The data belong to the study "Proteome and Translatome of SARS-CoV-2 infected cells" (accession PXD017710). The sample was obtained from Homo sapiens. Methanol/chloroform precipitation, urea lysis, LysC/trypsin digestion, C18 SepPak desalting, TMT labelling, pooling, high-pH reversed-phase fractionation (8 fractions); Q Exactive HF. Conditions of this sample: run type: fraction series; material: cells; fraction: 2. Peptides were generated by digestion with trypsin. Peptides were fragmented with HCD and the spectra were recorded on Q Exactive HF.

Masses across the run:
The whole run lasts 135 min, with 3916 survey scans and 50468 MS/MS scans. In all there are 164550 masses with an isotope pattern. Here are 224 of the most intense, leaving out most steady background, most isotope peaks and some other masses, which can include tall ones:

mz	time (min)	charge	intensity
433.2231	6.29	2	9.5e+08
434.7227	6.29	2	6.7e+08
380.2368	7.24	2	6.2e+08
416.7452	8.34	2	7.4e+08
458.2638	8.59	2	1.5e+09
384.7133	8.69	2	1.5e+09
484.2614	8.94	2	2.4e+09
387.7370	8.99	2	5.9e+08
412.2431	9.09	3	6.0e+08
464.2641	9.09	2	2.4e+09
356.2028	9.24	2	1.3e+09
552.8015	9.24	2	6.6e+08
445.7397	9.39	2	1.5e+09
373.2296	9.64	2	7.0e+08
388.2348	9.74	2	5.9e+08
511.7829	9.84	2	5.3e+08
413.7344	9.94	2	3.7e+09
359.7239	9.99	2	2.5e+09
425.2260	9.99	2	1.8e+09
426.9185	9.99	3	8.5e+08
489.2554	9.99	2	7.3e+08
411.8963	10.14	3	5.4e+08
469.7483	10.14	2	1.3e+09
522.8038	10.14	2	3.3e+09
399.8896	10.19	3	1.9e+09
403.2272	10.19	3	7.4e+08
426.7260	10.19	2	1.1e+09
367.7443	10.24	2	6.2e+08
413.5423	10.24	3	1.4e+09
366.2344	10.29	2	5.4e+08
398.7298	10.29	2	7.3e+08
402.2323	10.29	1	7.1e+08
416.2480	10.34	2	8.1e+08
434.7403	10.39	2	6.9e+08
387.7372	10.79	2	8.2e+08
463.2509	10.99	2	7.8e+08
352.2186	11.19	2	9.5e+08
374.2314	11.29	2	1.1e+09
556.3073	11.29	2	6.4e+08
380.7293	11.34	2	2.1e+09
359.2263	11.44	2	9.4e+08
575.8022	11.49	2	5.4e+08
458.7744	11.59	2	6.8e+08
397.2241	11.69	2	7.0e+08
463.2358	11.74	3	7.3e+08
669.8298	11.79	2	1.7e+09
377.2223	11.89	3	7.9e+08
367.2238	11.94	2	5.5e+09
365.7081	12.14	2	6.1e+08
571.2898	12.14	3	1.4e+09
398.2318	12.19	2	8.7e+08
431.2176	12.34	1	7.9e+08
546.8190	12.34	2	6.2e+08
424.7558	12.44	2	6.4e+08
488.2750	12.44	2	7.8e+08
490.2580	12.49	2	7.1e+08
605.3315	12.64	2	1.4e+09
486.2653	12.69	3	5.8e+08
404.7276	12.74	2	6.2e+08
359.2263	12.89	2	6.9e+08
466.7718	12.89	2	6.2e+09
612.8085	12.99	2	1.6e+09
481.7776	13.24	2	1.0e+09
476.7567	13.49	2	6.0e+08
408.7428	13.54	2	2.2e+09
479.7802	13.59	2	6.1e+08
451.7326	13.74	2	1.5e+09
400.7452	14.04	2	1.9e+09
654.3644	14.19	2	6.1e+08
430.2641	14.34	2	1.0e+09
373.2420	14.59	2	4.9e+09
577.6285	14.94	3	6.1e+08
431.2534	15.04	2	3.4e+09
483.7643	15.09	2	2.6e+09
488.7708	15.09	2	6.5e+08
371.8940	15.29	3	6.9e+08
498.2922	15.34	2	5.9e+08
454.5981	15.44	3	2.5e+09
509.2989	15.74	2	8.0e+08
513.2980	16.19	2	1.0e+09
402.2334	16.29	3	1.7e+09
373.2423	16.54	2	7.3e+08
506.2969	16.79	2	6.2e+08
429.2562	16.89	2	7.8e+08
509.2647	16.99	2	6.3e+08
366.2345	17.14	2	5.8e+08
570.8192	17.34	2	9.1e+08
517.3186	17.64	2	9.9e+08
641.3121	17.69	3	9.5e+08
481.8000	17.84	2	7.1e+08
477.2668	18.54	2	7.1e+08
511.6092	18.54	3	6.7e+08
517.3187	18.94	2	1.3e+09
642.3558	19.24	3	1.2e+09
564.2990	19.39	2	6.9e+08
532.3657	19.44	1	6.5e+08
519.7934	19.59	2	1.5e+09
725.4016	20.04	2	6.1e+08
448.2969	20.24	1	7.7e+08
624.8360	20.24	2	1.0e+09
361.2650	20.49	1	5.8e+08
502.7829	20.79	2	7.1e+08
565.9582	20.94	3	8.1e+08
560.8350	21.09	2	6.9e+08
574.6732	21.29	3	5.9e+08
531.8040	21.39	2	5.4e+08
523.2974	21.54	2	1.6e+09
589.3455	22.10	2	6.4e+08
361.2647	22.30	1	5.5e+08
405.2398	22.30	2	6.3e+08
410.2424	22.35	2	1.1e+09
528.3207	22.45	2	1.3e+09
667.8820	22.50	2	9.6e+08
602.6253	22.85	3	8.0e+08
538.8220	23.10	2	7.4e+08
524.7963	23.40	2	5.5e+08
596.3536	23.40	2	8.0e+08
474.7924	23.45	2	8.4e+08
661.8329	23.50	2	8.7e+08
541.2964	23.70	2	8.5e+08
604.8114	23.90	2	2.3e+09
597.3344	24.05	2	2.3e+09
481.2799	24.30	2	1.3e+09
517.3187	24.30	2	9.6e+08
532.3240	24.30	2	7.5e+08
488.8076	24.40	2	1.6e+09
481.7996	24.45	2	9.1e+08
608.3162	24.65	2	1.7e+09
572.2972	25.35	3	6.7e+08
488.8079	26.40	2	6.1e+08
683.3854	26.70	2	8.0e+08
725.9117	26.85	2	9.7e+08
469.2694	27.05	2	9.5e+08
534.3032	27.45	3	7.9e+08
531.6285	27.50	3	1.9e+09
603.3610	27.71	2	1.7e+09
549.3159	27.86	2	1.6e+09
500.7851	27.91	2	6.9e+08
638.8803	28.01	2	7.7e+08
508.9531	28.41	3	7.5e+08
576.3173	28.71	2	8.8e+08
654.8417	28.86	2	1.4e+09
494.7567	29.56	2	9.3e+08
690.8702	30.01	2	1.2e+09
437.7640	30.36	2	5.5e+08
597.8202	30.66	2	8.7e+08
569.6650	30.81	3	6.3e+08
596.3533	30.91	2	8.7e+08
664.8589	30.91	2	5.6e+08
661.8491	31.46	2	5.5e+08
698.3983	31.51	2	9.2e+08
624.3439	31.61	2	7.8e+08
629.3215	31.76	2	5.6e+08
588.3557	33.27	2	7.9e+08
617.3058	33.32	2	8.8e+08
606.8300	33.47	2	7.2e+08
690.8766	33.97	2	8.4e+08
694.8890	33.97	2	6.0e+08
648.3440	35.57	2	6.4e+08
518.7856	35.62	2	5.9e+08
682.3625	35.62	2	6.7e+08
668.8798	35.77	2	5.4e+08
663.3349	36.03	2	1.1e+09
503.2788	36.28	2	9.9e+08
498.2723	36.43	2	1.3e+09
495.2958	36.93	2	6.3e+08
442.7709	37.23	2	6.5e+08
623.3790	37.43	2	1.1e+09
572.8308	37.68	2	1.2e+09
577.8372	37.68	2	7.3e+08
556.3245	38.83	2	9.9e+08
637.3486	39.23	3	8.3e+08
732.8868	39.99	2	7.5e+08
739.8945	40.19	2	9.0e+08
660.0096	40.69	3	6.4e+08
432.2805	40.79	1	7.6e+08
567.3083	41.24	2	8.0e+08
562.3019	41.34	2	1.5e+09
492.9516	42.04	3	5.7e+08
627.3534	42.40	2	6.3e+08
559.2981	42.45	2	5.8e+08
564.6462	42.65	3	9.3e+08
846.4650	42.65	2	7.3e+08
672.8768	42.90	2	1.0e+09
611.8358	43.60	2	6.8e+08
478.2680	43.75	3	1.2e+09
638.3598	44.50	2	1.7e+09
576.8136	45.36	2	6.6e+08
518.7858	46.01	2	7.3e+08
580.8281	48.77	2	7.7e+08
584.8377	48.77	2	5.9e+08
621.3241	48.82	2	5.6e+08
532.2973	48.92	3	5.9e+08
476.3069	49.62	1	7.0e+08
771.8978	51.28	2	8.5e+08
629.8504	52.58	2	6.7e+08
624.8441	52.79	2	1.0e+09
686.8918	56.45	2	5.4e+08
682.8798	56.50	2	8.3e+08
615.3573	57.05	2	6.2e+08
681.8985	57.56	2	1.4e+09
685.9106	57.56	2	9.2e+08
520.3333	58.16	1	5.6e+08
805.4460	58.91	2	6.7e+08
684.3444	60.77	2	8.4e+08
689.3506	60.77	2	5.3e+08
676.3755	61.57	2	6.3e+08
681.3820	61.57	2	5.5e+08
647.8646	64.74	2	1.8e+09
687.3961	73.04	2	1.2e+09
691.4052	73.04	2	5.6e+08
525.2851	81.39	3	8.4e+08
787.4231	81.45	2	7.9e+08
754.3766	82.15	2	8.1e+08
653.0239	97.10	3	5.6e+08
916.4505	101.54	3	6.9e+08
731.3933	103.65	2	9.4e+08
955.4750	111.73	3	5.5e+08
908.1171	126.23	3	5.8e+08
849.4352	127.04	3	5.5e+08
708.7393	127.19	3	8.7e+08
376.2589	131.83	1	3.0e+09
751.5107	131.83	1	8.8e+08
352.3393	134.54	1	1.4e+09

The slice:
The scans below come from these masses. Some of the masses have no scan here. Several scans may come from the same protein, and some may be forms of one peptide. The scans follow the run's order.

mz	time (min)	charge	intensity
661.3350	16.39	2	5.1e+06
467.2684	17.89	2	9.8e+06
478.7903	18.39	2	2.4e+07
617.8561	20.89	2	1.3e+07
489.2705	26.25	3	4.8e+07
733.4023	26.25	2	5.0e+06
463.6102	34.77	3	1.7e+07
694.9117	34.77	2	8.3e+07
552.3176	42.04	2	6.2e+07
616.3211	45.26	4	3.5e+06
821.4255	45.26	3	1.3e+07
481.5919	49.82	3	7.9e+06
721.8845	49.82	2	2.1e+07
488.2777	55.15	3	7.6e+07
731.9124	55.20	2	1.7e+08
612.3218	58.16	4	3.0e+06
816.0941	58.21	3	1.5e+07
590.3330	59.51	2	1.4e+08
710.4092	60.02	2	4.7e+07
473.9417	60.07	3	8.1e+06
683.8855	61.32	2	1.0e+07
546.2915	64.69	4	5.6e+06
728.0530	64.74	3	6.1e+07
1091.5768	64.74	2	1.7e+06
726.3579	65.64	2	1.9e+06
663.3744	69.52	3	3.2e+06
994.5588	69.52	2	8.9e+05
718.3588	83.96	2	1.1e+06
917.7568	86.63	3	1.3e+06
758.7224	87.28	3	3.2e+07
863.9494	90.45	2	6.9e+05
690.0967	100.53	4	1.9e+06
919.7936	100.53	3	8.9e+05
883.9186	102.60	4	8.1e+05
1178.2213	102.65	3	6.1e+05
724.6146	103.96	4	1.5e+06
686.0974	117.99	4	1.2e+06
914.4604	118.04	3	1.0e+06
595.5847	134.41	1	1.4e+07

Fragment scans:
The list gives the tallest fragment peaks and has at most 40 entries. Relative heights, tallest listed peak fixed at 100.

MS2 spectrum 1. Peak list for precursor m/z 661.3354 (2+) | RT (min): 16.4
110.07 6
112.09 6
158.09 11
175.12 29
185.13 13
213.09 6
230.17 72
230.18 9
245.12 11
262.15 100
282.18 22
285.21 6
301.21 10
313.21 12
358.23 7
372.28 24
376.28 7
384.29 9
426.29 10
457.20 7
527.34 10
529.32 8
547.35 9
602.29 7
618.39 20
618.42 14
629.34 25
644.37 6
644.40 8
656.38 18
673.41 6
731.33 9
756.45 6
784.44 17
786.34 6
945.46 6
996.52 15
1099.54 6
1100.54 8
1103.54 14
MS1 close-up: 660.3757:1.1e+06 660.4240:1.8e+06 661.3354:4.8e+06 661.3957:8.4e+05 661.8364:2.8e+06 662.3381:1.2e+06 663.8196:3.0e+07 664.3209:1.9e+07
Explained peaks: R-NH3 immonium at 112.09; y1-NH3 at 158.09; y1 at 175.12; cleaved tag at 230.17; y2-NH3 at 245.12; y2 at 262.15; b2-CH4SO at 426.29; y4-NH3 at 457.20; b3-CH4SO at 527.34; y5 at 602.29; prec-CH4SO 2+ at 629.34; b4-CH4SO at 656.38; y6 at 731.33; b5-CH4SO at 784.44; y8 at 945.46; b7-CH4SO at 996.52
Call: [TMT6plex]-M[Oxidation]ITEQPDSR
Assignment confidence: near certain
From: Isoform 2 of Nucleolysin TIAR (TIAL1, Q01085-2)

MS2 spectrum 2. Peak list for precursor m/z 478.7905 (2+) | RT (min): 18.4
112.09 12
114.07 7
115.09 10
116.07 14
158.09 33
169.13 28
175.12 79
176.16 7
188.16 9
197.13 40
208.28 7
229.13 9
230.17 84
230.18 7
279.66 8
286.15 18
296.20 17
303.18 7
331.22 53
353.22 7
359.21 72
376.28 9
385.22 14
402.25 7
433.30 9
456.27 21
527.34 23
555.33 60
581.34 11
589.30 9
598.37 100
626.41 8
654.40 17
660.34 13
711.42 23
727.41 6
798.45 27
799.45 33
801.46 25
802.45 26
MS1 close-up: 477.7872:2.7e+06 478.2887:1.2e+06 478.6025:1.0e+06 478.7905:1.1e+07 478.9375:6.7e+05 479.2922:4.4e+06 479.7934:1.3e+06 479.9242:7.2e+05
Explained peaks: R-NH3 immonium at 112.09; y1-NH3 at 158.09; internal PV-CO at 169.13; y1 at 175.12; internal PV at 197.13; y2-NH3 at 229.13; cleaved tag at 230.17; y3-NH3 at 286.15; internal PVV at 296.20; y3 at 303.18; a1 at 331.22; internal PVVG at 353.22; b1 at 359.21; y4-NH3 at 385.22; y4 at 402.25; b2 at 456.27; a3 at 527.34; b3 at 555.33; y6-NH3 at 581.34; y6 at 598.37; a4 at 626.41; b4 at 654.40; b5 at 711.42
Call: [TMT6plex]-EPVVGAR
Assignment confidence: near certain
From: Chitinase domain-containing protein 1 (CHID1, Q9BWS9)

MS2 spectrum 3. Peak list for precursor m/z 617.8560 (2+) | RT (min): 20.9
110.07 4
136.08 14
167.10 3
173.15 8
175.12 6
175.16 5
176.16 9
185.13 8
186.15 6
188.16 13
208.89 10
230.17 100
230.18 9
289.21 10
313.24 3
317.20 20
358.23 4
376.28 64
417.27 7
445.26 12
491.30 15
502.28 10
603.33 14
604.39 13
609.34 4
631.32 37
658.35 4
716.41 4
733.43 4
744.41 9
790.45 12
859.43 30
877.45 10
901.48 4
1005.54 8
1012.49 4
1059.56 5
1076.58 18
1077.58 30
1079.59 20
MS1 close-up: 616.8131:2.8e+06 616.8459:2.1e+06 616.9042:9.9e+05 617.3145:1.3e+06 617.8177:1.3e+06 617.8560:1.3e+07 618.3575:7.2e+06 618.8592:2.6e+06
Explained peaks: cleaved tag at 230.17; a1 at 289.21; b1 at 317.20; y1 at 376.28; a2 at 417.27; b2 at 445.26; y2 at 491.30; b3 at 502.28; a4 at 603.33; y3 at 604.39; prec-NH3 2+ at 609.34; b4 at 631.32; a5 at 716.41; y4 at 733.43; b5 at 744.41; y5 at 790.45; b6 at 859.43; y6-NH3 at 901.48
Call: [TMT6plex]-SQGEIDK[TMT6plex]
Assignment confidence: near certain
From: Tetratricopeptide repeat protein 39B (TTC39B, Q5VTQ0)

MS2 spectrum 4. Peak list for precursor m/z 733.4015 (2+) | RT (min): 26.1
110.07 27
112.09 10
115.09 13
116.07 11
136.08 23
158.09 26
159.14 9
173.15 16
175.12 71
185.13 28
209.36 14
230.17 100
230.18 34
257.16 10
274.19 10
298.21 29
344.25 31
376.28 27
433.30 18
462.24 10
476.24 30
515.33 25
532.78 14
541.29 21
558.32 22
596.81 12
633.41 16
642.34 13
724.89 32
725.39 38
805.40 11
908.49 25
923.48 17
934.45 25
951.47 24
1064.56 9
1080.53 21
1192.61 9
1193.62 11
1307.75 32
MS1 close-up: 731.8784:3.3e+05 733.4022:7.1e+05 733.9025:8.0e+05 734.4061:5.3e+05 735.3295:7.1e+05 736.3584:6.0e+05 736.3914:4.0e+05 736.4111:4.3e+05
Explained peaks: R-NH3 immonium at 112.09; Y immonium at 136.08; y1-NH3 at 158.09; y1 at 175.12; cleaved tag at 230.17; y2-NH3 at 257.16; y2 at 274.19; b6 2+ at 476.24; y4 at 515.33; b7 2+ at 532.78; b3-NH3 at 541.29; b3 at 558.32; b8 2+ at 596.81; b4-NH3 at 642.34; prec-NH3 2+ at 724.89; prec-NH3 2+ isotope at 725.39; b5-NH3 at 805.40; y7 at 908.49; a6 at 923.48; b6-NH3 at 934.45; b6 at 951.47; b7 at 1064.56; y9 at 1080.53; b8 at 1192.61; b8 isotope at 1193.62
Call: [TMT6plex]-RGDTYELQVR
Assignment confidence: near certain
From: Dolichyl-diphosphooligosaccharide--protein glycosyltransferase subunit MAGT1 (MAGT1, Q9H0U3)

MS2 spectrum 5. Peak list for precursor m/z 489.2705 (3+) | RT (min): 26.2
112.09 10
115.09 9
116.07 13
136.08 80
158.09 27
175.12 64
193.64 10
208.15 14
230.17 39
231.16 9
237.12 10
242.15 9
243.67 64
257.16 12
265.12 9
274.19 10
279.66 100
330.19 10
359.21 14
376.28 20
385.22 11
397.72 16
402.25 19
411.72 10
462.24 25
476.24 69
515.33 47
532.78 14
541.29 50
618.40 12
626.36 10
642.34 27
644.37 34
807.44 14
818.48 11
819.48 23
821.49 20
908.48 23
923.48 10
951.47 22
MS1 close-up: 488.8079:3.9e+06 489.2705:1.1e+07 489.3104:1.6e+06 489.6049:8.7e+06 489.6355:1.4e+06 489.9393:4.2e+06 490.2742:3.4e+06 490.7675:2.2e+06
Same neutral mass as scan 4, at another charge and at about the same time. The peaks in common include scan 4's b6, b6 2+, b7 2+, y1, y2, y4 and y7.
Explained peaks: R-NH3 immonium at 112.09; Y immonium at 136.08; y1-NH3 at 158.09; y1 at 175.12; b1 2+ at 193.64; cleaved tag at 230.17; internal TY-CO at 237.12; internal LQ at 242.15; y2-NH3 at 257.16; internal TY at 265.12; y2 at 274.19; b3 2+ at 279.66; b4 2+ at 330.19; y3-NH3 at 385.22; y3 at 402.25; b5 2+ at 411.72; b6 2+ at 476.24; y4 at 515.33; b7 2+ at 532.78; b3-NH3 at 541.29; y5-H2O at 626.36; b4-NH3 at 642.34; y5 at 644.37; y6 at 807.44; y7 at 908.48; a6 at 923.48; b6 at 951.47
Call: [TMT6plex]-RGDTYELQVR
Assignment confidence: near certain
From: Dolichyl-diphosphooligosaccharide--protein glycosyltransferase subunit MAGT1 (MAGT1, Q9H0U3)

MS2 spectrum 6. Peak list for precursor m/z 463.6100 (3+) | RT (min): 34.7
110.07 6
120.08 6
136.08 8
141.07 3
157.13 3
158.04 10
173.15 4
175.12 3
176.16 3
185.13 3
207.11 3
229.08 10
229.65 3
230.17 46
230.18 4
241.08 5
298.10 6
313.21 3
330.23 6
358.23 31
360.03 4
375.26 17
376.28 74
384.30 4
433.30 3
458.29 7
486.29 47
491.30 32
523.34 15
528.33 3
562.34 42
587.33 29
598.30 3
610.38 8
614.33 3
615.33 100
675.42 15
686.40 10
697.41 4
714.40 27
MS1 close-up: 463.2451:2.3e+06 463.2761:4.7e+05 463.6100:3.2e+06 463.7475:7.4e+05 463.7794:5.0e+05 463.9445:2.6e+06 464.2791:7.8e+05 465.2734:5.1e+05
Explained peaks: internal IA-CO at 157.13; internal IA at 185.13; cleaved tag at 230.17; a1 at 330.23; b1 at 358.23; y1 at 376.28; a2 at 458.29; b2 at 486.29; y2 at 491.30; y3 at 562.34; a3 at 587.33; b3-NH3 at 598.30; b3 at 615.33; y4 at 675.42; a4 at 686.40; b4 at 714.40
Call: [TMT6plex]-QQEVIADK[TMT6plex]
Assignment confidence: near certain
From: Cytoplasmic dynein 1 heavy chain 1 (DYNC1H1, Q14204)

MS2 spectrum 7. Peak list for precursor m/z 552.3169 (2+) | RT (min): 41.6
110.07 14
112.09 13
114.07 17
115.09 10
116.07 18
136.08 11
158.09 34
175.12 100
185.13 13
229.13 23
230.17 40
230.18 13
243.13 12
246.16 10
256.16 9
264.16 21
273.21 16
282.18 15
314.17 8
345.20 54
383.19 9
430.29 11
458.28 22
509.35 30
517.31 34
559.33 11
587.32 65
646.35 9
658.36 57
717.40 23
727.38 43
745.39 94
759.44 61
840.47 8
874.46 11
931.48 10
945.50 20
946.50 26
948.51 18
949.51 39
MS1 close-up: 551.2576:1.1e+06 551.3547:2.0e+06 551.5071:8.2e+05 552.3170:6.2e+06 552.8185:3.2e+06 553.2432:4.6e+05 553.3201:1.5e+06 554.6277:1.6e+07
Explained peaks: R-NH3 immonium at 112.09; y1-NH3 at 158.09; y1 at 175.12; internal IA at 185.13; y2-NH3 at 229.13; cleaved tag at 230.17; internal LE at 243.13; y2 at 246.16; internal LEA at 314.17; b1 at 345.20; a2 at 430.29; b2 at 458.28; y5 at 517.31; a3 at 559.33; b3 at 587.32; y6 at 646.35; b4 at 658.36; a5 at 717.40; b5-H2O at 727.38; b5 at 745.39; y7 at 759.44; b6-H2O at 840.47
Call: [TMT6plex]-DLEASIAR
Assignment confidence: near certain
From: Cytoplasmic dynein 1 heavy chain 1 (DYNC1H1, Q14204)

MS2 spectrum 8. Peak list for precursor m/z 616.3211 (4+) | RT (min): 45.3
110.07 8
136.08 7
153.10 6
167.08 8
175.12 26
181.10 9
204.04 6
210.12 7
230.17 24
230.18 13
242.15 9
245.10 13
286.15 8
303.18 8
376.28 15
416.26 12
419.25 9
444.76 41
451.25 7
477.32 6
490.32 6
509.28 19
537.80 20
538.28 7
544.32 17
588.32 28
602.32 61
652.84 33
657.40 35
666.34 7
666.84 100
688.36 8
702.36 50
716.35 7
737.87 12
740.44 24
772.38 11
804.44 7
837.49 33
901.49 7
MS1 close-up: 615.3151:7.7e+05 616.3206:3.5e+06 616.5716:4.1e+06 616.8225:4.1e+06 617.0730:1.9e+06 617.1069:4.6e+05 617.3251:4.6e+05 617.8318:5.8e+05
Explained peaks: y1 at 175.12; cleaved tag at 230.17; internal LQ at 242.15; internal PM[Oxidation] at 245.10; y2-NH3 at 286.15; y2 at 303.18; y3 at 416.26; y7-CH4SO 2+ at 419.25; b4 2+ at 444.76; y7 2+ at 451.25; b5 2+ at 509.28; b6 2+ at 537.80; y4 at 544.32; b7 2+ at 602.32; y5 at 657.40; b8 2+ at 666.84; b9 2+ at 702.36; b10 2+ at 737.87; y6-CH4SO at 740.44; b11-H2O 2+ at 772.38; y6 at 804.44; y7-CH4SO at 837.49; y7 at 901.49
Call: [TMT6plex]-GK[TMT6plex]EDEGEEAASPM[Oxidation]LQIQR
Assignment confidence: near certain
From: Cytoplasmic dynein 1 heavy chain 1 (DYNC1H1, Q14204)

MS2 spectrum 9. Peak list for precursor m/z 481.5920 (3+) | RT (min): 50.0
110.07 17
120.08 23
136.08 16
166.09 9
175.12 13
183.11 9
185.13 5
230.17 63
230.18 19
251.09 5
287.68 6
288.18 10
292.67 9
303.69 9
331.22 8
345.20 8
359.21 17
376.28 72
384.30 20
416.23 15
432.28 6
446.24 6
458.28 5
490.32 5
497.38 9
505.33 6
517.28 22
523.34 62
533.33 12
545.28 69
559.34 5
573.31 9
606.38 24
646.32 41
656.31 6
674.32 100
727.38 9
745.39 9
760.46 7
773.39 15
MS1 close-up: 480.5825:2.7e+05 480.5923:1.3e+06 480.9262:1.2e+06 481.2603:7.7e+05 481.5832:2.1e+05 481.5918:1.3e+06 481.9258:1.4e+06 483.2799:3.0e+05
Explained peaks: F immonium at 120.08; cleaved tag at 230.17; a1 at 331.22; b1 at 359.21; y1 at 376.28; b2 at 416.23; y2-H2O at 505.33; a3 at 517.28; y2 at 523.34; b3 at 545.28; y3-CH4SO at 606.38; a4 at 646.32; b4-H2O at 656.31; b4 at 674.32; a5 at 745.39; b5 at 773.39
Call: [TMT6plex]-EGEEVM[Oxidation]FK[TMT6plex]
Assignment confidence: near certain
From: Cytoplasmic dynein 1 heavy chain 1 (DYNC1H1, Q14204)

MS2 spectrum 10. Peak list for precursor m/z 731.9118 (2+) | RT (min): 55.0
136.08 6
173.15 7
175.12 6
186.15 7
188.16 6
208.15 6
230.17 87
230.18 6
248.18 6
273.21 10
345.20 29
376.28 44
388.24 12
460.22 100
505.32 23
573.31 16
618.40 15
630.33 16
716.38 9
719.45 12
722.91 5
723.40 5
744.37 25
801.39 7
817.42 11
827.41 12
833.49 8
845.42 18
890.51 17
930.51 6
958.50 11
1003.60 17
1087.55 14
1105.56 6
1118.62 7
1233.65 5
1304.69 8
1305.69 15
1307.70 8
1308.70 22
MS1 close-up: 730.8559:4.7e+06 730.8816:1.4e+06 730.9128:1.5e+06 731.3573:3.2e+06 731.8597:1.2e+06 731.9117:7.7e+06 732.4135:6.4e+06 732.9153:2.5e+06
Explained peaks: cleaved tag at 230.17; b1 at 345.20; y1 at 376.28; b2 at 460.22; y2 at 505.32; b3 at 573.31; y3 at 618.40; b4 at 630.33; a5 at 716.38; y4 at 719.45; prec-H2O 2+ at 722.91; prec-NH3 2+ at 723.40; b5 at 744.37; a6 at 817.42; b6-H2O at 827.41; y5 at 833.49; b6 at 845.42; y6 at 890.51; a7 at 930.51; b7 at 958.50; y7 at 1003.60; b8 at 1087.55; y8 at 1118.62
Call: [TMT6plex]-DDLGNTLEK[TMT6plex]
Assignment confidence: near certain
From: Isoform 2 of Core histone macro-H2A.1 (MACROH2A1, O75367-1)

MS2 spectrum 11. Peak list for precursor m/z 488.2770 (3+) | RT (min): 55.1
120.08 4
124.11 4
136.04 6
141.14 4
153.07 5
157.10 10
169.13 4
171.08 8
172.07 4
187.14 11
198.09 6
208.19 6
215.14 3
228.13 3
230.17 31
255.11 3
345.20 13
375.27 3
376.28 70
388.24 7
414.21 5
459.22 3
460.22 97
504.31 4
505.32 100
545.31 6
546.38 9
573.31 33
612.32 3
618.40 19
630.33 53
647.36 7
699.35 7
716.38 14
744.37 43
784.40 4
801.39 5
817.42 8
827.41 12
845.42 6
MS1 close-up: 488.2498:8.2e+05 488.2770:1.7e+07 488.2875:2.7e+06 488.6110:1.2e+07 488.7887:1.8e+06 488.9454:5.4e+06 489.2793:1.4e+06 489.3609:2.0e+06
The same neutral mass as scan 10, at another charge and at about the same time. Recurring here: scan 10's b2, b3, b4, b5, b6, y1, y2 and y3.
Explained peaks: internal GN at 172.07; internal TL-CO at 187.14; internal TL at 215.14; cleaved tag at 230.17; b1 at 345.20; y1 at 376.28; b2 at 460.22; y2 at 505.32; a3 at 545.31; b3 at 573.31; b4-H2O at 612.32; y3 at 618.40; b4 at 630.33; a5 at 716.38; b5 at 744.37; a6 at 817.42; b6-H2O at 827.41; b6 at 845.42
Call: [TMT6plex]-DDLGNTLEK[TMT6plex]
Assignment confidence: near certain
From: Isoform 2 of Core histone macro-H2A.1 (MACROH2A1, O75367-1)

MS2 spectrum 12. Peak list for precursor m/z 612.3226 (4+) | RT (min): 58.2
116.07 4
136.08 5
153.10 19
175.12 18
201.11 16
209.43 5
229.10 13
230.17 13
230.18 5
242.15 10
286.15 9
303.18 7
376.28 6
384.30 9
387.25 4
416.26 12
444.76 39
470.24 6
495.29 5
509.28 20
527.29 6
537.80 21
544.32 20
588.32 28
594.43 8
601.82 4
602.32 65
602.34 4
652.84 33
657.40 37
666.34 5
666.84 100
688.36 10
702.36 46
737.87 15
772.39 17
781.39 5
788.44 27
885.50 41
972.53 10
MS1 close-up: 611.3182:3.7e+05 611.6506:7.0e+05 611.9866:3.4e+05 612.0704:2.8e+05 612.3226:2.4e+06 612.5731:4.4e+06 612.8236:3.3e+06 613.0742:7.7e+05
Against scan 8, this peptide measures about 15.99 Da lighter. Shared peaks include scan 8's b8 2+, b9 2+, b10 2+, y1, y2, y3, y4 and y5. Moved by the same mass: that scan's y6 to 788.44, y7 to 885.50.
Explained peaks: y1 at 175.12; internal PM-CO at 201.11; internal PM at 229.10; cleaved tag at 230.17; internal LQ at 242.15; y2-NH3 at 286.15; y2 at 303.18; b3 2+ at 387.25; y3 at 416.26; b4 2+ at 444.76; internal PMLQ at 470.24; b5 2+ at 509.28; y4-NH3 at 527.29; b6 2+ at 537.80; y4 at 544.32; b7 2+ at 602.32; y5 at 657.40; b8 2+ at 666.84; b9 2+ at 702.36; b10 2+ at 737.87; b11-H2O 2+ at 772.39; b11 2+ at 781.39; y6 at 788.44; y7 at 885.50; y8 at 972.53
Call: [TMT6plex]-GK[TMT6plex]EDEGEEAASPMLQIQR
Assignment confidence: near certain
From: Cytoplasmic dynein 1 heavy chain 1 (DYNC1H1, Q14204)

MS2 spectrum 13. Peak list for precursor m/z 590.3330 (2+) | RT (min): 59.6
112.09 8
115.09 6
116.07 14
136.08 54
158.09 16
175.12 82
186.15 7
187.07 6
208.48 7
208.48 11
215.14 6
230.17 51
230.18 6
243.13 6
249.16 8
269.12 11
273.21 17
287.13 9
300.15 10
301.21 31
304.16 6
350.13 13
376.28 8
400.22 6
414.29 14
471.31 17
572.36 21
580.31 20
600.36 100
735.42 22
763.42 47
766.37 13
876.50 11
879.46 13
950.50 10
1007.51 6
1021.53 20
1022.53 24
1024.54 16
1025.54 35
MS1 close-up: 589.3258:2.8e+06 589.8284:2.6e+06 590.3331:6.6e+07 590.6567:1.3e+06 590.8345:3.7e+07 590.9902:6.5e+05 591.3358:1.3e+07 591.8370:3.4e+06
Explained peaks: R-NH3 immonium at 112.09; Y immonium at 136.08; y1-NH3 at 158.09; y1 at 175.12; internal GE at 187.07; internal LE-CO at 215.14; cleaved tag at 230.17; internal LE at 243.13; a1 at 273.21; y2-NH3 at 287.13; internal LGE at 300.15; b1 at 301.21; y2 at 304.16; internal GEY at 350.13; y3-NH3 at 400.22; b2 at 414.29; b3 at 471.31; a4 at 572.36; y4 at 580.31; b4 at 600.36; a5 at 735.42; b5 at 763.42; y6 at 766.37; b6 at 876.50; y7 at 879.46
Call: [TMT6plex]-ALGEYLER
Assignment confidence: near certain
From: Cytoplasmic dynein 1 heavy chain 1 (DYNC1H1, Q14204)

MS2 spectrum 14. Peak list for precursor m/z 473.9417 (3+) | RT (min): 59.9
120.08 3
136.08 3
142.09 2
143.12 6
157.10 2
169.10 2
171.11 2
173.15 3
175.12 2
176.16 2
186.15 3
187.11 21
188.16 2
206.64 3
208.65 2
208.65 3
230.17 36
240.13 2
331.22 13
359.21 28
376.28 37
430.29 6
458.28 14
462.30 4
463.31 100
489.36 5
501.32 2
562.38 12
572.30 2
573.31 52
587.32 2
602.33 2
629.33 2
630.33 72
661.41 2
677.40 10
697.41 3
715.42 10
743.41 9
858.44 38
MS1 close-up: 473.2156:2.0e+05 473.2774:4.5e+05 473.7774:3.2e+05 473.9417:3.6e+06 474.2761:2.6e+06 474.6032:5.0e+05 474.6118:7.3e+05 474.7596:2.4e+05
Explained peaks: internal GL-CO at 143.12; internal VS-H2O at 169.10; internal GL at 171.11; internal VS at 187.11; cleaved tag at 230.17; a1 at 331.22; b1 at 359.21; y1 at 376.28; a2 at 430.29; b2 at 458.28; y2 at 463.31; y3 at 562.38; b3 at 573.31; a4 at 602.33; b4 at 630.33; y4 at 677.40; a5 at 715.42; b5 at 743.41; b6 at 858.44
Call: [TMT6plex]-EVDGLDVSK[TMT6plex]
Assignment confidence: near certain
From: Cytoplasmic dynein 1 heavy chain 1 (DYNC1H1, Q14204)

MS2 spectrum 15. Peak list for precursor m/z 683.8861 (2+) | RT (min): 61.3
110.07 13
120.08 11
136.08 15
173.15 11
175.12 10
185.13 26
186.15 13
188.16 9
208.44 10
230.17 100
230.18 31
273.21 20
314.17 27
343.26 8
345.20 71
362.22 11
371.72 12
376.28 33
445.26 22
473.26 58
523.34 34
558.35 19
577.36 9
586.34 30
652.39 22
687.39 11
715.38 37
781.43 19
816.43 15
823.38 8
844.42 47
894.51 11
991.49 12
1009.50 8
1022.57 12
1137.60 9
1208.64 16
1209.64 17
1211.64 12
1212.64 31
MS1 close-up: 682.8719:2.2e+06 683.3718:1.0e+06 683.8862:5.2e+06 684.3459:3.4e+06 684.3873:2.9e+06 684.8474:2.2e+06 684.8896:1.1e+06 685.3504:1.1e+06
Explained peaks: F immonium at 120.08; cleaved tag at 230.17; b1 at 345.20; y1 at 376.28; a2 at 445.26; b2 at 473.26; y2 at 523.34; a3 at 558.35; b3 at 586.34; y3 at 652.39; a4 at 687.39; b4 at 715.38; y4 at 781.43; a5 at 816.43; b5 at 844.42; y5 at 894.51; b6 at 991.49; y6 at 1022.57
Call: [TMT6plex]-DQLEEFK[TMT6plex]
Assignment confidence: toss-up
Also possible: [TMT6plex]-DQIEEFK[TMT6plex], toss-up
From: Myosin light chain 4 (MYL4, P12829) (or a close relative)

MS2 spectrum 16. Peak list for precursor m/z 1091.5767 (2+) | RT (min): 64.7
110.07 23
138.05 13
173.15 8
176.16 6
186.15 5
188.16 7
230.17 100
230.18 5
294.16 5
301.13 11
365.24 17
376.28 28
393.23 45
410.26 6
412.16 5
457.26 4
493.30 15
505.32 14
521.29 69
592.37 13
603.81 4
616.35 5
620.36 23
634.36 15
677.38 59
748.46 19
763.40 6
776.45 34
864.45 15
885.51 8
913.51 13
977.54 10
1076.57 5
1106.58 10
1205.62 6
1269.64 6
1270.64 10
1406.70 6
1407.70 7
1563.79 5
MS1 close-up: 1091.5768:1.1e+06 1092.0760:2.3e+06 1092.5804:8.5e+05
Explained peaks: H immonium at 110.07; cleaved tag at 230.17; internal GVH at 294.16; internal HY at 301.13; a1 at 365.24; y1 at 376.28; b1 at 393.23; a2 at 493.30; y2 at 505.32; b2 at 521.29; a3 at 592.37; y3-H2O at 616.35; b3 at 620.36; y3 at 634.36; b4 at 677.38; a5 at 748.46; y4 at 763.40; b5 at 776.45; y5 at 864.45; a6 at 885.51; b6 at 913.51; y6 at 977.54; b7 at 1076.57; y7 at 1106.58; b8 at 1205.62; y8 at 1269.64; y8 isotope at 1270.64; y9 at 1406.70; y9 isotope at 1407.70
Call: [TMT6plex]-YQVGVHYELTEEEK[TMT6plex]
Assignment confidence: near certain
From: Cytoplasmic dynein 1 heavy chain 1 (DYNC1H1, Q14204)

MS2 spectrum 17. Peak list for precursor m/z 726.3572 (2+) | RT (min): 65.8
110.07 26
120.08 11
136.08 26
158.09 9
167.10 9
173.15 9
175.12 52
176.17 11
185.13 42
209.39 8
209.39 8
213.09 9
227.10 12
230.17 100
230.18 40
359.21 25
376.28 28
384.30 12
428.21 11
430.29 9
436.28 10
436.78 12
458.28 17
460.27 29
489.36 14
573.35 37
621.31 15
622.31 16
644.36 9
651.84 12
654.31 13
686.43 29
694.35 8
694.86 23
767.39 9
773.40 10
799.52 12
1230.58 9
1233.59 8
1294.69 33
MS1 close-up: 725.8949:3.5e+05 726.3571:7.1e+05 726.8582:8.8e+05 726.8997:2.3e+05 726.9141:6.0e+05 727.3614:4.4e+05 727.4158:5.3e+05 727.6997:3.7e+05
Explained peaks: y1-NH3 at 158.09; y1 at 175.12; cleaved tag at 230.17; b1 at 359.21; a2 at 430.29; b2 at 458.28; b3 at 644.36; prec-CH4SO 2+ at 694.35; b4 at 773.40
Call: [TMT6plex]-EVWEM[Oxidation]ELDR
Assignment confidence: near certain
From: RING finger protein 214 (RNF214, Q8ND24)

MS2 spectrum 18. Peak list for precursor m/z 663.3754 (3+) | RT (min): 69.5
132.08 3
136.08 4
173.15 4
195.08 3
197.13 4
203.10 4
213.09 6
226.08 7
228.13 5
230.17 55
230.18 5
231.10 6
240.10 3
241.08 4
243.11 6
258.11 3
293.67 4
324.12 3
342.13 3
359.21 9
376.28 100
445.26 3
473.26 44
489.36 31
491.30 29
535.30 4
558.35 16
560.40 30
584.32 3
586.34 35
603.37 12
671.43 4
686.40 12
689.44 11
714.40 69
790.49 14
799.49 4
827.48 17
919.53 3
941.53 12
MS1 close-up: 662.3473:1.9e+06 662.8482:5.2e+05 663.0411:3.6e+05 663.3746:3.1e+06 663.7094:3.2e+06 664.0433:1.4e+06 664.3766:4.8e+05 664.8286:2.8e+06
Explained peaks: internal ET-CO at 203.10; internal ET-H2O at 213.09; internal NL at 228.13; cleaved tag at 230.17; internal ET at 231.10; internal QE-H2O at 240.10; internal NQ at 243.11; internal QE at 258.11; b1 at 359.21; y1 at 376.28; a2 at 445.26; b2 at 473.26; y2 at 489.36; a3 at 558.35; y3 at 560.40; b3 at 586.34; y4-H2O at 671.43; a4 at 686.40; y4 at 689.44; b4 at 714.40; y5 at 790.49; a5 at 799.49; b5 at 827.48; y6 at 919.53; b6 at 941.53
Call: [TMT6plex]-ENLQLNQETEAIK[TMT6plex]
Assignment confidence: near certain
From: N-acetyltaurine hydrolase (PTER, Q96BW5)

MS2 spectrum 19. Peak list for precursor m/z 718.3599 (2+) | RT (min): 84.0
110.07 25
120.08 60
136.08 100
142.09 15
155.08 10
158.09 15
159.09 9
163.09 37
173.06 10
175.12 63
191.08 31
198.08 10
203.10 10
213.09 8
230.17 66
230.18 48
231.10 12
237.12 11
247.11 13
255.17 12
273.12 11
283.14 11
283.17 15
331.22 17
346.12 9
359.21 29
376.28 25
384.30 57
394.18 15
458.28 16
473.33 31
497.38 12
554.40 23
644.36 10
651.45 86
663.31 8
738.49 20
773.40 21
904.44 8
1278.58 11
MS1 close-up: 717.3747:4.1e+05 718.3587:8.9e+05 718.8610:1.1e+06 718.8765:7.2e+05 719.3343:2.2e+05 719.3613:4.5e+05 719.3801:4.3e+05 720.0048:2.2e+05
Compared with scan 17, this peptide measures about 15.99 Da lighter. The peaks in common include that scan's b1, b2, b3, b4 and y1.
Explained peaks: y1-NH3 at 158.09; W immonium at 159.09; y1 at 175.12; cleaved tag at 230.17; y2-NH3 at 273.12; a1 at 331.22; b1 at 359.21; b2 at 458.28; b3 at 644.36; y5 at 663.31; b4 at 773.40; b5 at 904.44
Call: [TMT6plex]-EVWEMELDR
Assignment confidence: near certain
From: RING finger protein 214 (RNF214, Q8ND24)

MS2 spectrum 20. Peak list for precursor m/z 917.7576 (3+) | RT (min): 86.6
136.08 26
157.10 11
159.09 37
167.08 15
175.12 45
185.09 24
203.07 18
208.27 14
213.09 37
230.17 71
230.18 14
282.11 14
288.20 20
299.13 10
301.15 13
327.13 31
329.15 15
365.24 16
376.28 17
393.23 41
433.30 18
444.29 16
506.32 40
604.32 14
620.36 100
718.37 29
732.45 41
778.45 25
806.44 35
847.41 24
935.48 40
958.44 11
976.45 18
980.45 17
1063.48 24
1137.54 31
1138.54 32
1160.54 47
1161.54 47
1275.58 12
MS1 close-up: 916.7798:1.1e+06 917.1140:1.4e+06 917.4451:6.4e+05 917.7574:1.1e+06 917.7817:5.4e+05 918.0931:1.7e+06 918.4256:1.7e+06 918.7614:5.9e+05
Explained peaks: Y immonium at 136.08; internal GV at 157.10; W immonium at 159.09; internal PS-H2O at 167.08; y1 at 175.12; internal PS at 185.09; internal SD at 203.07; internal PD at 213.09; cleaved tag at 230.17; y2 at 288.20; internal NPS at 299.13; internal PDN at 327.13; a1 at 365.24; b1 at 393.23; y4 at 444.29; b2 at 506.32; y5 at 604.32; b3 at 620.36; y6 at 718.37; a4 at 778.45; b4 at 806.44; y7 at 847.41; b5 at 935.48; y8-H2O at 958.44; y8 at 976.45; y9 at 1063.48; b7 at 1137.54; b7 isotope at 1138.54; y10 at 1160.54; y10 isotope at 1161.54
Call: [TMT6plex]-YLNWESDQPDNPSEENC[Carbamidomethyl]GVIR
Assignment confidence: near certain
From: C-type mannose receptor 2 (MRC2, Q9UBG0)

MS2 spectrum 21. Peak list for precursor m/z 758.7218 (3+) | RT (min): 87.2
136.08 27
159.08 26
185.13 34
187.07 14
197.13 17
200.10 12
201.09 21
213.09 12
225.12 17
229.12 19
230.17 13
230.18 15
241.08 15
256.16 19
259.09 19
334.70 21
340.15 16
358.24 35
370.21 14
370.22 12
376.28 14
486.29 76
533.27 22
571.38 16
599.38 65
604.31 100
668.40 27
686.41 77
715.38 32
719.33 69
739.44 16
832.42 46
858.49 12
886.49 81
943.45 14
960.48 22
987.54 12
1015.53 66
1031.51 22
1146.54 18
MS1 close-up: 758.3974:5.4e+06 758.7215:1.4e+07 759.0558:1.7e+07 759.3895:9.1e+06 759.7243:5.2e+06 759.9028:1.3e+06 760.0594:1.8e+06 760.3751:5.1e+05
Explained peaks: internal GAA at 200.10; cleaved tag at 230.17; b2 at 358.24; y1 at 376.28; b3 at 486.29; a4 at 571.38; b4 at 599.38; b5-H2O at 668.40; b5 at 686.41; y5 at 886.49
Call: [TMT6plex]-AGQLSQGAAEEDHGC[Carbamidomethyl]RK[TMT6plex] picked at isotope +2
Assignment confidence: likely
From: C-type mannose receptor 2 (MRC2, Q9UBG0), if the peptide is right

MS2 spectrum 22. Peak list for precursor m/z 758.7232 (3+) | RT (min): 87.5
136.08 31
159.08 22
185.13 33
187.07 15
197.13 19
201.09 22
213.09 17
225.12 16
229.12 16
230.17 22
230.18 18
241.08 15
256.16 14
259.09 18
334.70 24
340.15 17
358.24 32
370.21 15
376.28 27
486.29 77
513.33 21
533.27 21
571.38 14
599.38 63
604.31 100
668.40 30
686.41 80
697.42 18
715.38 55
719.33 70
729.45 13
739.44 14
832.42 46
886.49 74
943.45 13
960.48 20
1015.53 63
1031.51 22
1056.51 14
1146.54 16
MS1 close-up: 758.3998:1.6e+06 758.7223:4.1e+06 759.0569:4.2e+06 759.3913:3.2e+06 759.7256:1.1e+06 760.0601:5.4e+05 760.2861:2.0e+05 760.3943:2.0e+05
Explained peaks: cleaved tag at 230.17; b2 at 358.24; y1 at 376.28; b3 at 486.29; a4 at 571.38; b4 at 599.38; b5-H2O at 668.40; b5 at 686.41; y5 at 886.49
Call: [TMT6plex]-AGQLSQGAAEEDHGC[Carbamidomethyl]RK[TMT6plex] picked at isotope +2
Assignment confidence: likely
From: C-type mannose receptor 2 (MRC2, Q9UBG0), if the peptide is right

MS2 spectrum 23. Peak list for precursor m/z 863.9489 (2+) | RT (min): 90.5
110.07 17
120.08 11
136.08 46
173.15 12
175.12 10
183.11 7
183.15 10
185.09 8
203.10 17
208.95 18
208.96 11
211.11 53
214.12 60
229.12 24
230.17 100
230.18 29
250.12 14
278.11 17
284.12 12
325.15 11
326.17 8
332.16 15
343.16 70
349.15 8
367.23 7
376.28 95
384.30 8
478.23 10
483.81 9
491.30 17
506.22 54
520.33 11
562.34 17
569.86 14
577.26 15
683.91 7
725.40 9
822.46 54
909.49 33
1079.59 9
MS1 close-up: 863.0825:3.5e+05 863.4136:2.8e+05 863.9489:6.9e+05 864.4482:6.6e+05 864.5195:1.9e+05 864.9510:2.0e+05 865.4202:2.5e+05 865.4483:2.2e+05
Explained peaks: Y immonium at 136.08; internal SP at 185.09; b2-H2O at 211.11; internal VN at 214.12; b2 at 229.12; cleaved tag at 230.17; internal NY-CO at 250.12; internal NY at 278.11; b3-H2O at 325.15; internal PYA at 332.16; b3 at 343.16; internal NYA at 349.15; y1 at 376.28; a4 at 478.23; y2 at 491.30; b4 at 506.22; y3 at 562.34; b5 at 577.26; y4 at 725.40; y5 at 822.46; y6 at 909.49; y8 at 1079.59
Call: [Acetyl]-SVNYAAGLSPYADK[TMT6plex]
Assignment confidence: near certain
From: NAD-dependent protein deacylase sirtuin-6 (SIRT6, Q8N6T7)

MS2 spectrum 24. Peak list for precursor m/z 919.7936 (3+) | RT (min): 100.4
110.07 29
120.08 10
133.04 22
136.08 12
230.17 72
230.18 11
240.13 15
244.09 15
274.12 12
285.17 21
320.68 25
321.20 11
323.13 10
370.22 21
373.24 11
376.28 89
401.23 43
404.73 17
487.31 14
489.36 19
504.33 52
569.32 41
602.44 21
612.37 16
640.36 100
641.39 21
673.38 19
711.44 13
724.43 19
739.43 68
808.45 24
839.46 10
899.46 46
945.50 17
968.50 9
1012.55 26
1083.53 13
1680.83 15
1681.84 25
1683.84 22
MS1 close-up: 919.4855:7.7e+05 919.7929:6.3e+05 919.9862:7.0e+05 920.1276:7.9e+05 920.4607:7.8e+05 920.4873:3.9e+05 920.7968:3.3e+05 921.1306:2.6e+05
Explained peaks: H immonium at 110.07; C(cam) immonium at 133.04; cleaved tag at 230.17; internal PAA at 240.13; internal EN at 244.09; internal C[Carbamidomethyl]L at 274.12; y3 2+ at 321.20; a2 at 373.24; y1 at 376.28; b2 at 401.23; y2-NH3 at 487.31; y2 at 504.33; b4 at 569.32; a5 at 612.37; b5 at 640.36; y3 at 641.39; a6 at 711.44; y4-CH4SO at 724.43; b6 at 739.43; y5-CH4SO at 839.46; b7 at 899.46; y6-CH4SO at 968.50; b8 at 1012.55; y7-CH4SO at 1083.53
Call: [TMT6plex]-GNPAAVC[Carbamidomethyl]LLENELDEDM[Oxidation]HQK[TMT6plex]
Assignment confidence: very likely
From: Phenazine biosynthesis-like domain-containing protein (PBLD, P30039)

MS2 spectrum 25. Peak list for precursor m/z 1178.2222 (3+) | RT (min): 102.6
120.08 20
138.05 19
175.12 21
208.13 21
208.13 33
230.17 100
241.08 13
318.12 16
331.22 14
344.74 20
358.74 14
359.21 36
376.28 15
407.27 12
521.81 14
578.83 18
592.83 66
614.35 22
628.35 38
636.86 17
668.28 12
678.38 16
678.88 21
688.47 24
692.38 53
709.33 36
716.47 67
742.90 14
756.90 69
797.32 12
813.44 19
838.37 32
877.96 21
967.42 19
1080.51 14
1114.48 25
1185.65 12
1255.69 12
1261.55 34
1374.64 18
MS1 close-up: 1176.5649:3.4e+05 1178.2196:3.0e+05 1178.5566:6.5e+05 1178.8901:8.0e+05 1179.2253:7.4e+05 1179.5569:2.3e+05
Explained peaks: F immonium at 120.08; y1 at 175.12; cleaved tag at 230.17; y2-NH3 at 318.12; a1 at 331.22; b2 2+ at 358.74; b1 at 359.21; b3 2+ at 407.27; b6 2+ at 592.83; b7 2+ at 628.35; internal PPC[Carbamidomethyl]NAQ at 668.28; a2 at 688.47; b8 2+ at 692.38; y6 at 709.33; b2 at 716.47; b9 2+ at 756.90; b10 2+ at 813.44; y7 at 838.37; b11 2+ at 877.96; y8 at 967.42; y9 at 1114.48; b7 at 1255.69; y10 at 1261.55; y11 at 1374.64
Call: [TMT6plex]-EK[TMT6plex]PPC[Carbamidomethyl]NAQELEEC[Carbamidomethyl]DIFFEESSSLC[Carbamidomethyl]R
Assignment confidence: near certain
From: NudC domain-containing protein 1 (NUDCD1, Q96RS6)

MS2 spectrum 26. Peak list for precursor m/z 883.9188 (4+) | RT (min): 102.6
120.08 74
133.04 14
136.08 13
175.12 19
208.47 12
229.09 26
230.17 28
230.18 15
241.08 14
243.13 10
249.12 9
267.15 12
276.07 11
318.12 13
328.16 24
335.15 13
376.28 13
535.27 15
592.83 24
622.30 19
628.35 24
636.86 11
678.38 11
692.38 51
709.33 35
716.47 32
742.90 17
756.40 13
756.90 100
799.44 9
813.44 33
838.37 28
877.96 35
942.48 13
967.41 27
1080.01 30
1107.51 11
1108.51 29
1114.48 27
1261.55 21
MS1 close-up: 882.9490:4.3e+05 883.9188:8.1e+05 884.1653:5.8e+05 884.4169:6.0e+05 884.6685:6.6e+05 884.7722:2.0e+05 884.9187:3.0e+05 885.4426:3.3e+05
Same neutral mass as scan 25, in a different charge state and at about the same time. Shared peaks include that scan's b10 2+, b11 2+, y1, y6, y7, y8, y9 and y10.
Explained peaks: F immonium at 120.08; C(cam) immonium at 133.04; y1 at 175.12; cleaved tag at 230.17; internal EL at 243.13; internal C[Carbamidomethyl]D at 276.07; y2-NH3 at 318.12; y2 at 335.15; y4 at 535.27; b6 2+ at 592.83; y5 at 622.30; b7 2+ at 628.35; b8 2+ at 692.38; y6 at 709.33; b2 at 716.47; b9 2+ at 756.90; b10 2+ at 813.44; y7 at 838.37; b11 2+ at 877.96; b12 2+ at 942.48; y8 at 967.41; b14 2+ at 1080.01; y9 at 1114.48; y10 at 1261.55
Call: [TMT6plex]-EK[TMT6plex]PPC[Carbamidomethyl]NAQELEEC[Carbamidomethyl]DIFFEESSSLC[Carbamidomethyl]R
Assignment confidence: near certain
From: NudC domain-containing protein 1 (NUDCD1, Q96RS6)

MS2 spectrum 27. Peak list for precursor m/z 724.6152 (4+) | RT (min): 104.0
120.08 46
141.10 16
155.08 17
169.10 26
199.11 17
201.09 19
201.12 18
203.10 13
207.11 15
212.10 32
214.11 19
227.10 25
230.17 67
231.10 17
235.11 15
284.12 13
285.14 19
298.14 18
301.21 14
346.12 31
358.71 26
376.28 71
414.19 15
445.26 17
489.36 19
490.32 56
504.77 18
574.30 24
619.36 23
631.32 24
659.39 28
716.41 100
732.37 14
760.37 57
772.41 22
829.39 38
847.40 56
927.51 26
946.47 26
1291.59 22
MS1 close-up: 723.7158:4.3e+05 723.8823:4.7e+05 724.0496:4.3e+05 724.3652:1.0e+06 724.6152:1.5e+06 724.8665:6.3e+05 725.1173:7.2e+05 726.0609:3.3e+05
Explained peaks: F immonium at 120.08; internal PE-CO at 199.11; internal VT at 201.12; internal TE-CO at 203.10; internal SF-CO at 207.11; internal PN at 212.10; internal PE at 227.10; cleaved tag at 230.17; internal TE at 231.10; internal SF at 235.11; internal TED at 346.12; y4 2+ at 358.71; y1 at 376.28; b2 at 445.26; y2 at 490.32; b3 at 574.30; y3 at 619.36; b4 at 631.32; y4 at 716.41; a5 at 732.37; b5 at 760.37; b6-H2O at 829.39; b6 at 847.40; y6 at 927.51; b7 at 946.47; b10 at 1291.59
Call: [TMT6plex]-SQEGESVTEDISFLESPNPENK[TMT6plex] picked at isotope +1
Assignment confidence: near certain
From: Protein sel-1 homolog 1 (SEL1L, Q9UBV2)

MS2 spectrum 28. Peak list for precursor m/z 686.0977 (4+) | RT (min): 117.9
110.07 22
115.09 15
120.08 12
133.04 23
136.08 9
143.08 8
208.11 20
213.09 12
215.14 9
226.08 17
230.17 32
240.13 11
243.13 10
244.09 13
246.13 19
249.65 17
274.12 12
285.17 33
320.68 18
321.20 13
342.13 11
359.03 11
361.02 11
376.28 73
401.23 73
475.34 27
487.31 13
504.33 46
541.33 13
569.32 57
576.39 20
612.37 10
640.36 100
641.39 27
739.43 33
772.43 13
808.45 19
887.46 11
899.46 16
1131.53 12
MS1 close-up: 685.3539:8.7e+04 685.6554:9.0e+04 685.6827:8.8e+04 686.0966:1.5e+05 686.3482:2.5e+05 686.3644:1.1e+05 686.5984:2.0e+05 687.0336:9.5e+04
Relative to scan 24, the neutral mass is about 16.00 Da lighter. Recurring here: scan 24's b4, b5, b6, b7, y1, y2, y3 and y3 2+.
Explained peaks: H immonium at 110.07; internal AA-CO at 115.09; C(cam) immonium at 133.04; internal AA at 143.08; internal LE-CO at 215.14; internal EN-H2O at 226.08; cleaved tag at 230.17; internal PAA at 240.13; internal LE at 243.13; internal EN at 244.09; internal C[Carbamidomethyl]L-CO at 246.13; internal C[Carbamidomethyl]L at 274.12; y3 2+ at 321.20; y1 at 376.28; b2 at 401.23; y2-NH3 at 487.31; y2 at 504.33; a4 at 541.33; b4 at 569.32; a5 at 612.37; b5 at 640.36; y3 at 641.39; b6 at 739.43; y4 at 772.43; y5 at 887.46; b7 at 899.46; y7 at 1131.53
Call: [TMT6plex]-GNPAAVC[Carbamidomethyl]LLENELDEDMHQK[TMT6plex]
Assignment confidence: near certain
From: Phenazine biosynthesis-like domain-containing protein (PBLD, P30039)

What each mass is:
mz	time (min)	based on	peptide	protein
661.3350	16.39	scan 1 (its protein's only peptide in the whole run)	[TMT6plex]-M[Oxidation]ITEQPDSR	TIAL1 (rests on one peptide)
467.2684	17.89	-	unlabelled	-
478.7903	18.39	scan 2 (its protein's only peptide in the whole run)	[TMT6plex]-EPVVGAR	CHID1 (rests on one peptide)
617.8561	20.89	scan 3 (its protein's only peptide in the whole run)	[TMT6plex]-SQGEIDK[TMT6plex]	TTC39B (rests on one peptide)
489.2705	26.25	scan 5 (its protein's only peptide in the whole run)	[TMT6plex]-RGDTYELQVR	MAGT1 (rests on one peptide)
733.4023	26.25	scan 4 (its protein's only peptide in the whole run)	[TMT6plex]-RGDTYELQVR	MAGT1 (rests on one peptide)
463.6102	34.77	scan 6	[TMT6plex]-QQEVIADK[TMT6plex]	DYNC1H1
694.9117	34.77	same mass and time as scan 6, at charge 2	[TMT6plex]-QQEVIADK[TMT6plex]	DYNC1H1
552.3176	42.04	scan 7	[TMT6plex]-DLEASIAR	DYNC1H1
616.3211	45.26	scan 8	[TMT6plex]-GK[TMT6plex]EDEGEEAASPM[Oxidation]LQIQR	DYNC1H1
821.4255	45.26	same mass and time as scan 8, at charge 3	[TMT6plex]-GK[TMT6plex]EDEGEEAASPM[Oxidation]LQIQR	DYNC1H1
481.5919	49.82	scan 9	[TMT6plex]-EGEEVM[Oxidation]FK[TMT6plex]	DYNC1H1
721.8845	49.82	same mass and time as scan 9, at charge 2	[TMT6plex]-EGEEVM[Oxidation]FK[TMT6plex]	DYNC1H1
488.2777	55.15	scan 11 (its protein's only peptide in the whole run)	[TMT6plex]-DDLGNTLEK[TMT6plex]	MACROH2A1 (rests on one peptide)
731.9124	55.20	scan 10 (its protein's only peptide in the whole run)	[TMT6plex]-DDLGNTLEK[TMT6plex]	MACROH2A1 (rests on one peptide)
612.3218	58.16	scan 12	[TMT6plex]-GK[TMT6plex]EDEGEEAASPMLQIQR	DYNC1H1
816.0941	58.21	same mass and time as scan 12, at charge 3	[TMT6plex]-GK[TMT6plex]EDEGEEAASPMLQIQR	DYNC1H1
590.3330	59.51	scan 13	[TMT6plex]-ALGEYLER	DYNC1H1
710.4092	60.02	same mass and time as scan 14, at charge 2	[TMT6plex]-EVDGLDVSK[TMT6plex]	DYNC1H1
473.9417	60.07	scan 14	[TMT6plex]-EVDGLDVSK[TMT6plex]	DYNC1H1
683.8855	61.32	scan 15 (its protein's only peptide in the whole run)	[TMT6plex]-DQLEEFK[TMT6plex] (I or L uncertain)	MYL4 (or a close relative) (rests on one peptide)
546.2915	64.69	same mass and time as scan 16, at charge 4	[TMT6plex]-YQVGVHYELTEEEK[TMT6plex]	DYNC1H1
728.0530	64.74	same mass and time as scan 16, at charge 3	[TMT6plex]-YQVGVHYELTEEEK[TMT6plex]	DYNC1H1
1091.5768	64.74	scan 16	[TMT6plex]-YQVGVHYELTEEEK[TMT6plex]	DYNC1H1
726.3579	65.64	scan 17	[TMT6plex]-EVWEM[Oxidation]ELDR	RNF214
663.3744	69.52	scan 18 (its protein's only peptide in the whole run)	[TMT6plex]-ENLQLNQETEAIK[TMT6plex]	PTER (rests on one peptide)
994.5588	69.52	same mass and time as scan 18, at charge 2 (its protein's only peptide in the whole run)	[TMT6plex]-ENLQLNQETEAIK[TMT6plex]	PTER (rests on one peptide)
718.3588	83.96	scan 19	[TMT6plex]-EVWEMELDR	RNF214
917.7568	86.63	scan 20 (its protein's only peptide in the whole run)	[TMT6plex]-YLNWESDQPDNPSEENC[Carbamidomethyl]GVIR	MRC2 (rests on one peptide)
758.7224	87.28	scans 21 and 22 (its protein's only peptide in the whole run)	[TMT6plex]-AGQLSQGAAEEDHGC[Carbamidomethyl]RK[TMT6plex] picked at isotope +2 (uncertain)	MRC2, if the peptide is right (rests on one peptide)
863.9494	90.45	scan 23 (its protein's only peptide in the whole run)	[Acetyl]-SVNYAAGLSPYADK[TMT6plex]	SIRT6 (rests on one peptide)
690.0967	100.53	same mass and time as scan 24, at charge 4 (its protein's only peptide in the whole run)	[TMT6plex]-GNPAAVC[Carbamidomethyl]LLENELDEDM[Oxidation]HQK[TMT6plex]	PBLD (rests on one peptide)
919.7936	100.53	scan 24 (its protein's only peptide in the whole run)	[TMT6plex]-GNPAAVC[Carbamidomethyl]LLENELDEDM[Oxidation]HQK[TMT6plex]	PBLD (rests on one peptide)
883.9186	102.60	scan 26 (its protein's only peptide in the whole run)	[TMT6plex]-EK[TMT6plex]PPC[Carbamidomethyl]NAQELEEC[Carbamidomethyl]DIFFEESSSLC[Carbamidomethyl]R	NUDCD1 (rests on one peptide)
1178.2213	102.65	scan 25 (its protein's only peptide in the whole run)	[TMT6plex]-EK[TMT6plex]PPC[Carbamidomethyl]NAQELEEC[Carbamidomethyl]DIFFEESSSLC[Carbamidomethyl]R	NUDCD1 (rests on one peptide)
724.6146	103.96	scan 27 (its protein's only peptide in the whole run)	[TMT6plex]-SQEGESVTEDISFLESPNPENK[TMT6plex] picked at isotope +1	SEL1L (rests on one peptide)
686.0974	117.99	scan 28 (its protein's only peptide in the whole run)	[TMT6plex]-GNPAAVC[Carbamidomethyl]LLENELDEDMHQK[TMT6plex]	PBLD (rests on one peptide)
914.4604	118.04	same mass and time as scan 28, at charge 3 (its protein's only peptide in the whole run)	[TMT6plex]-GNPAAVC[Carbamidomethyl]LLENELDEDMHQK[TMT6plex]	PBLD (rests on one peptide)
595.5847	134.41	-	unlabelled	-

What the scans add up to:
- Scans 6, 7, 8, 9, 12, 13, 14 and 16: 7 peptides of Cytoplasmic dynein 1 heavy chain 1 (DYNC1H1, Q14204). These scans cover residues 532-540, 1004-1017, 1614-1621, 1680-1687, 2400-2417, 3267-3274 and 3439-3446 of its 4646 residues.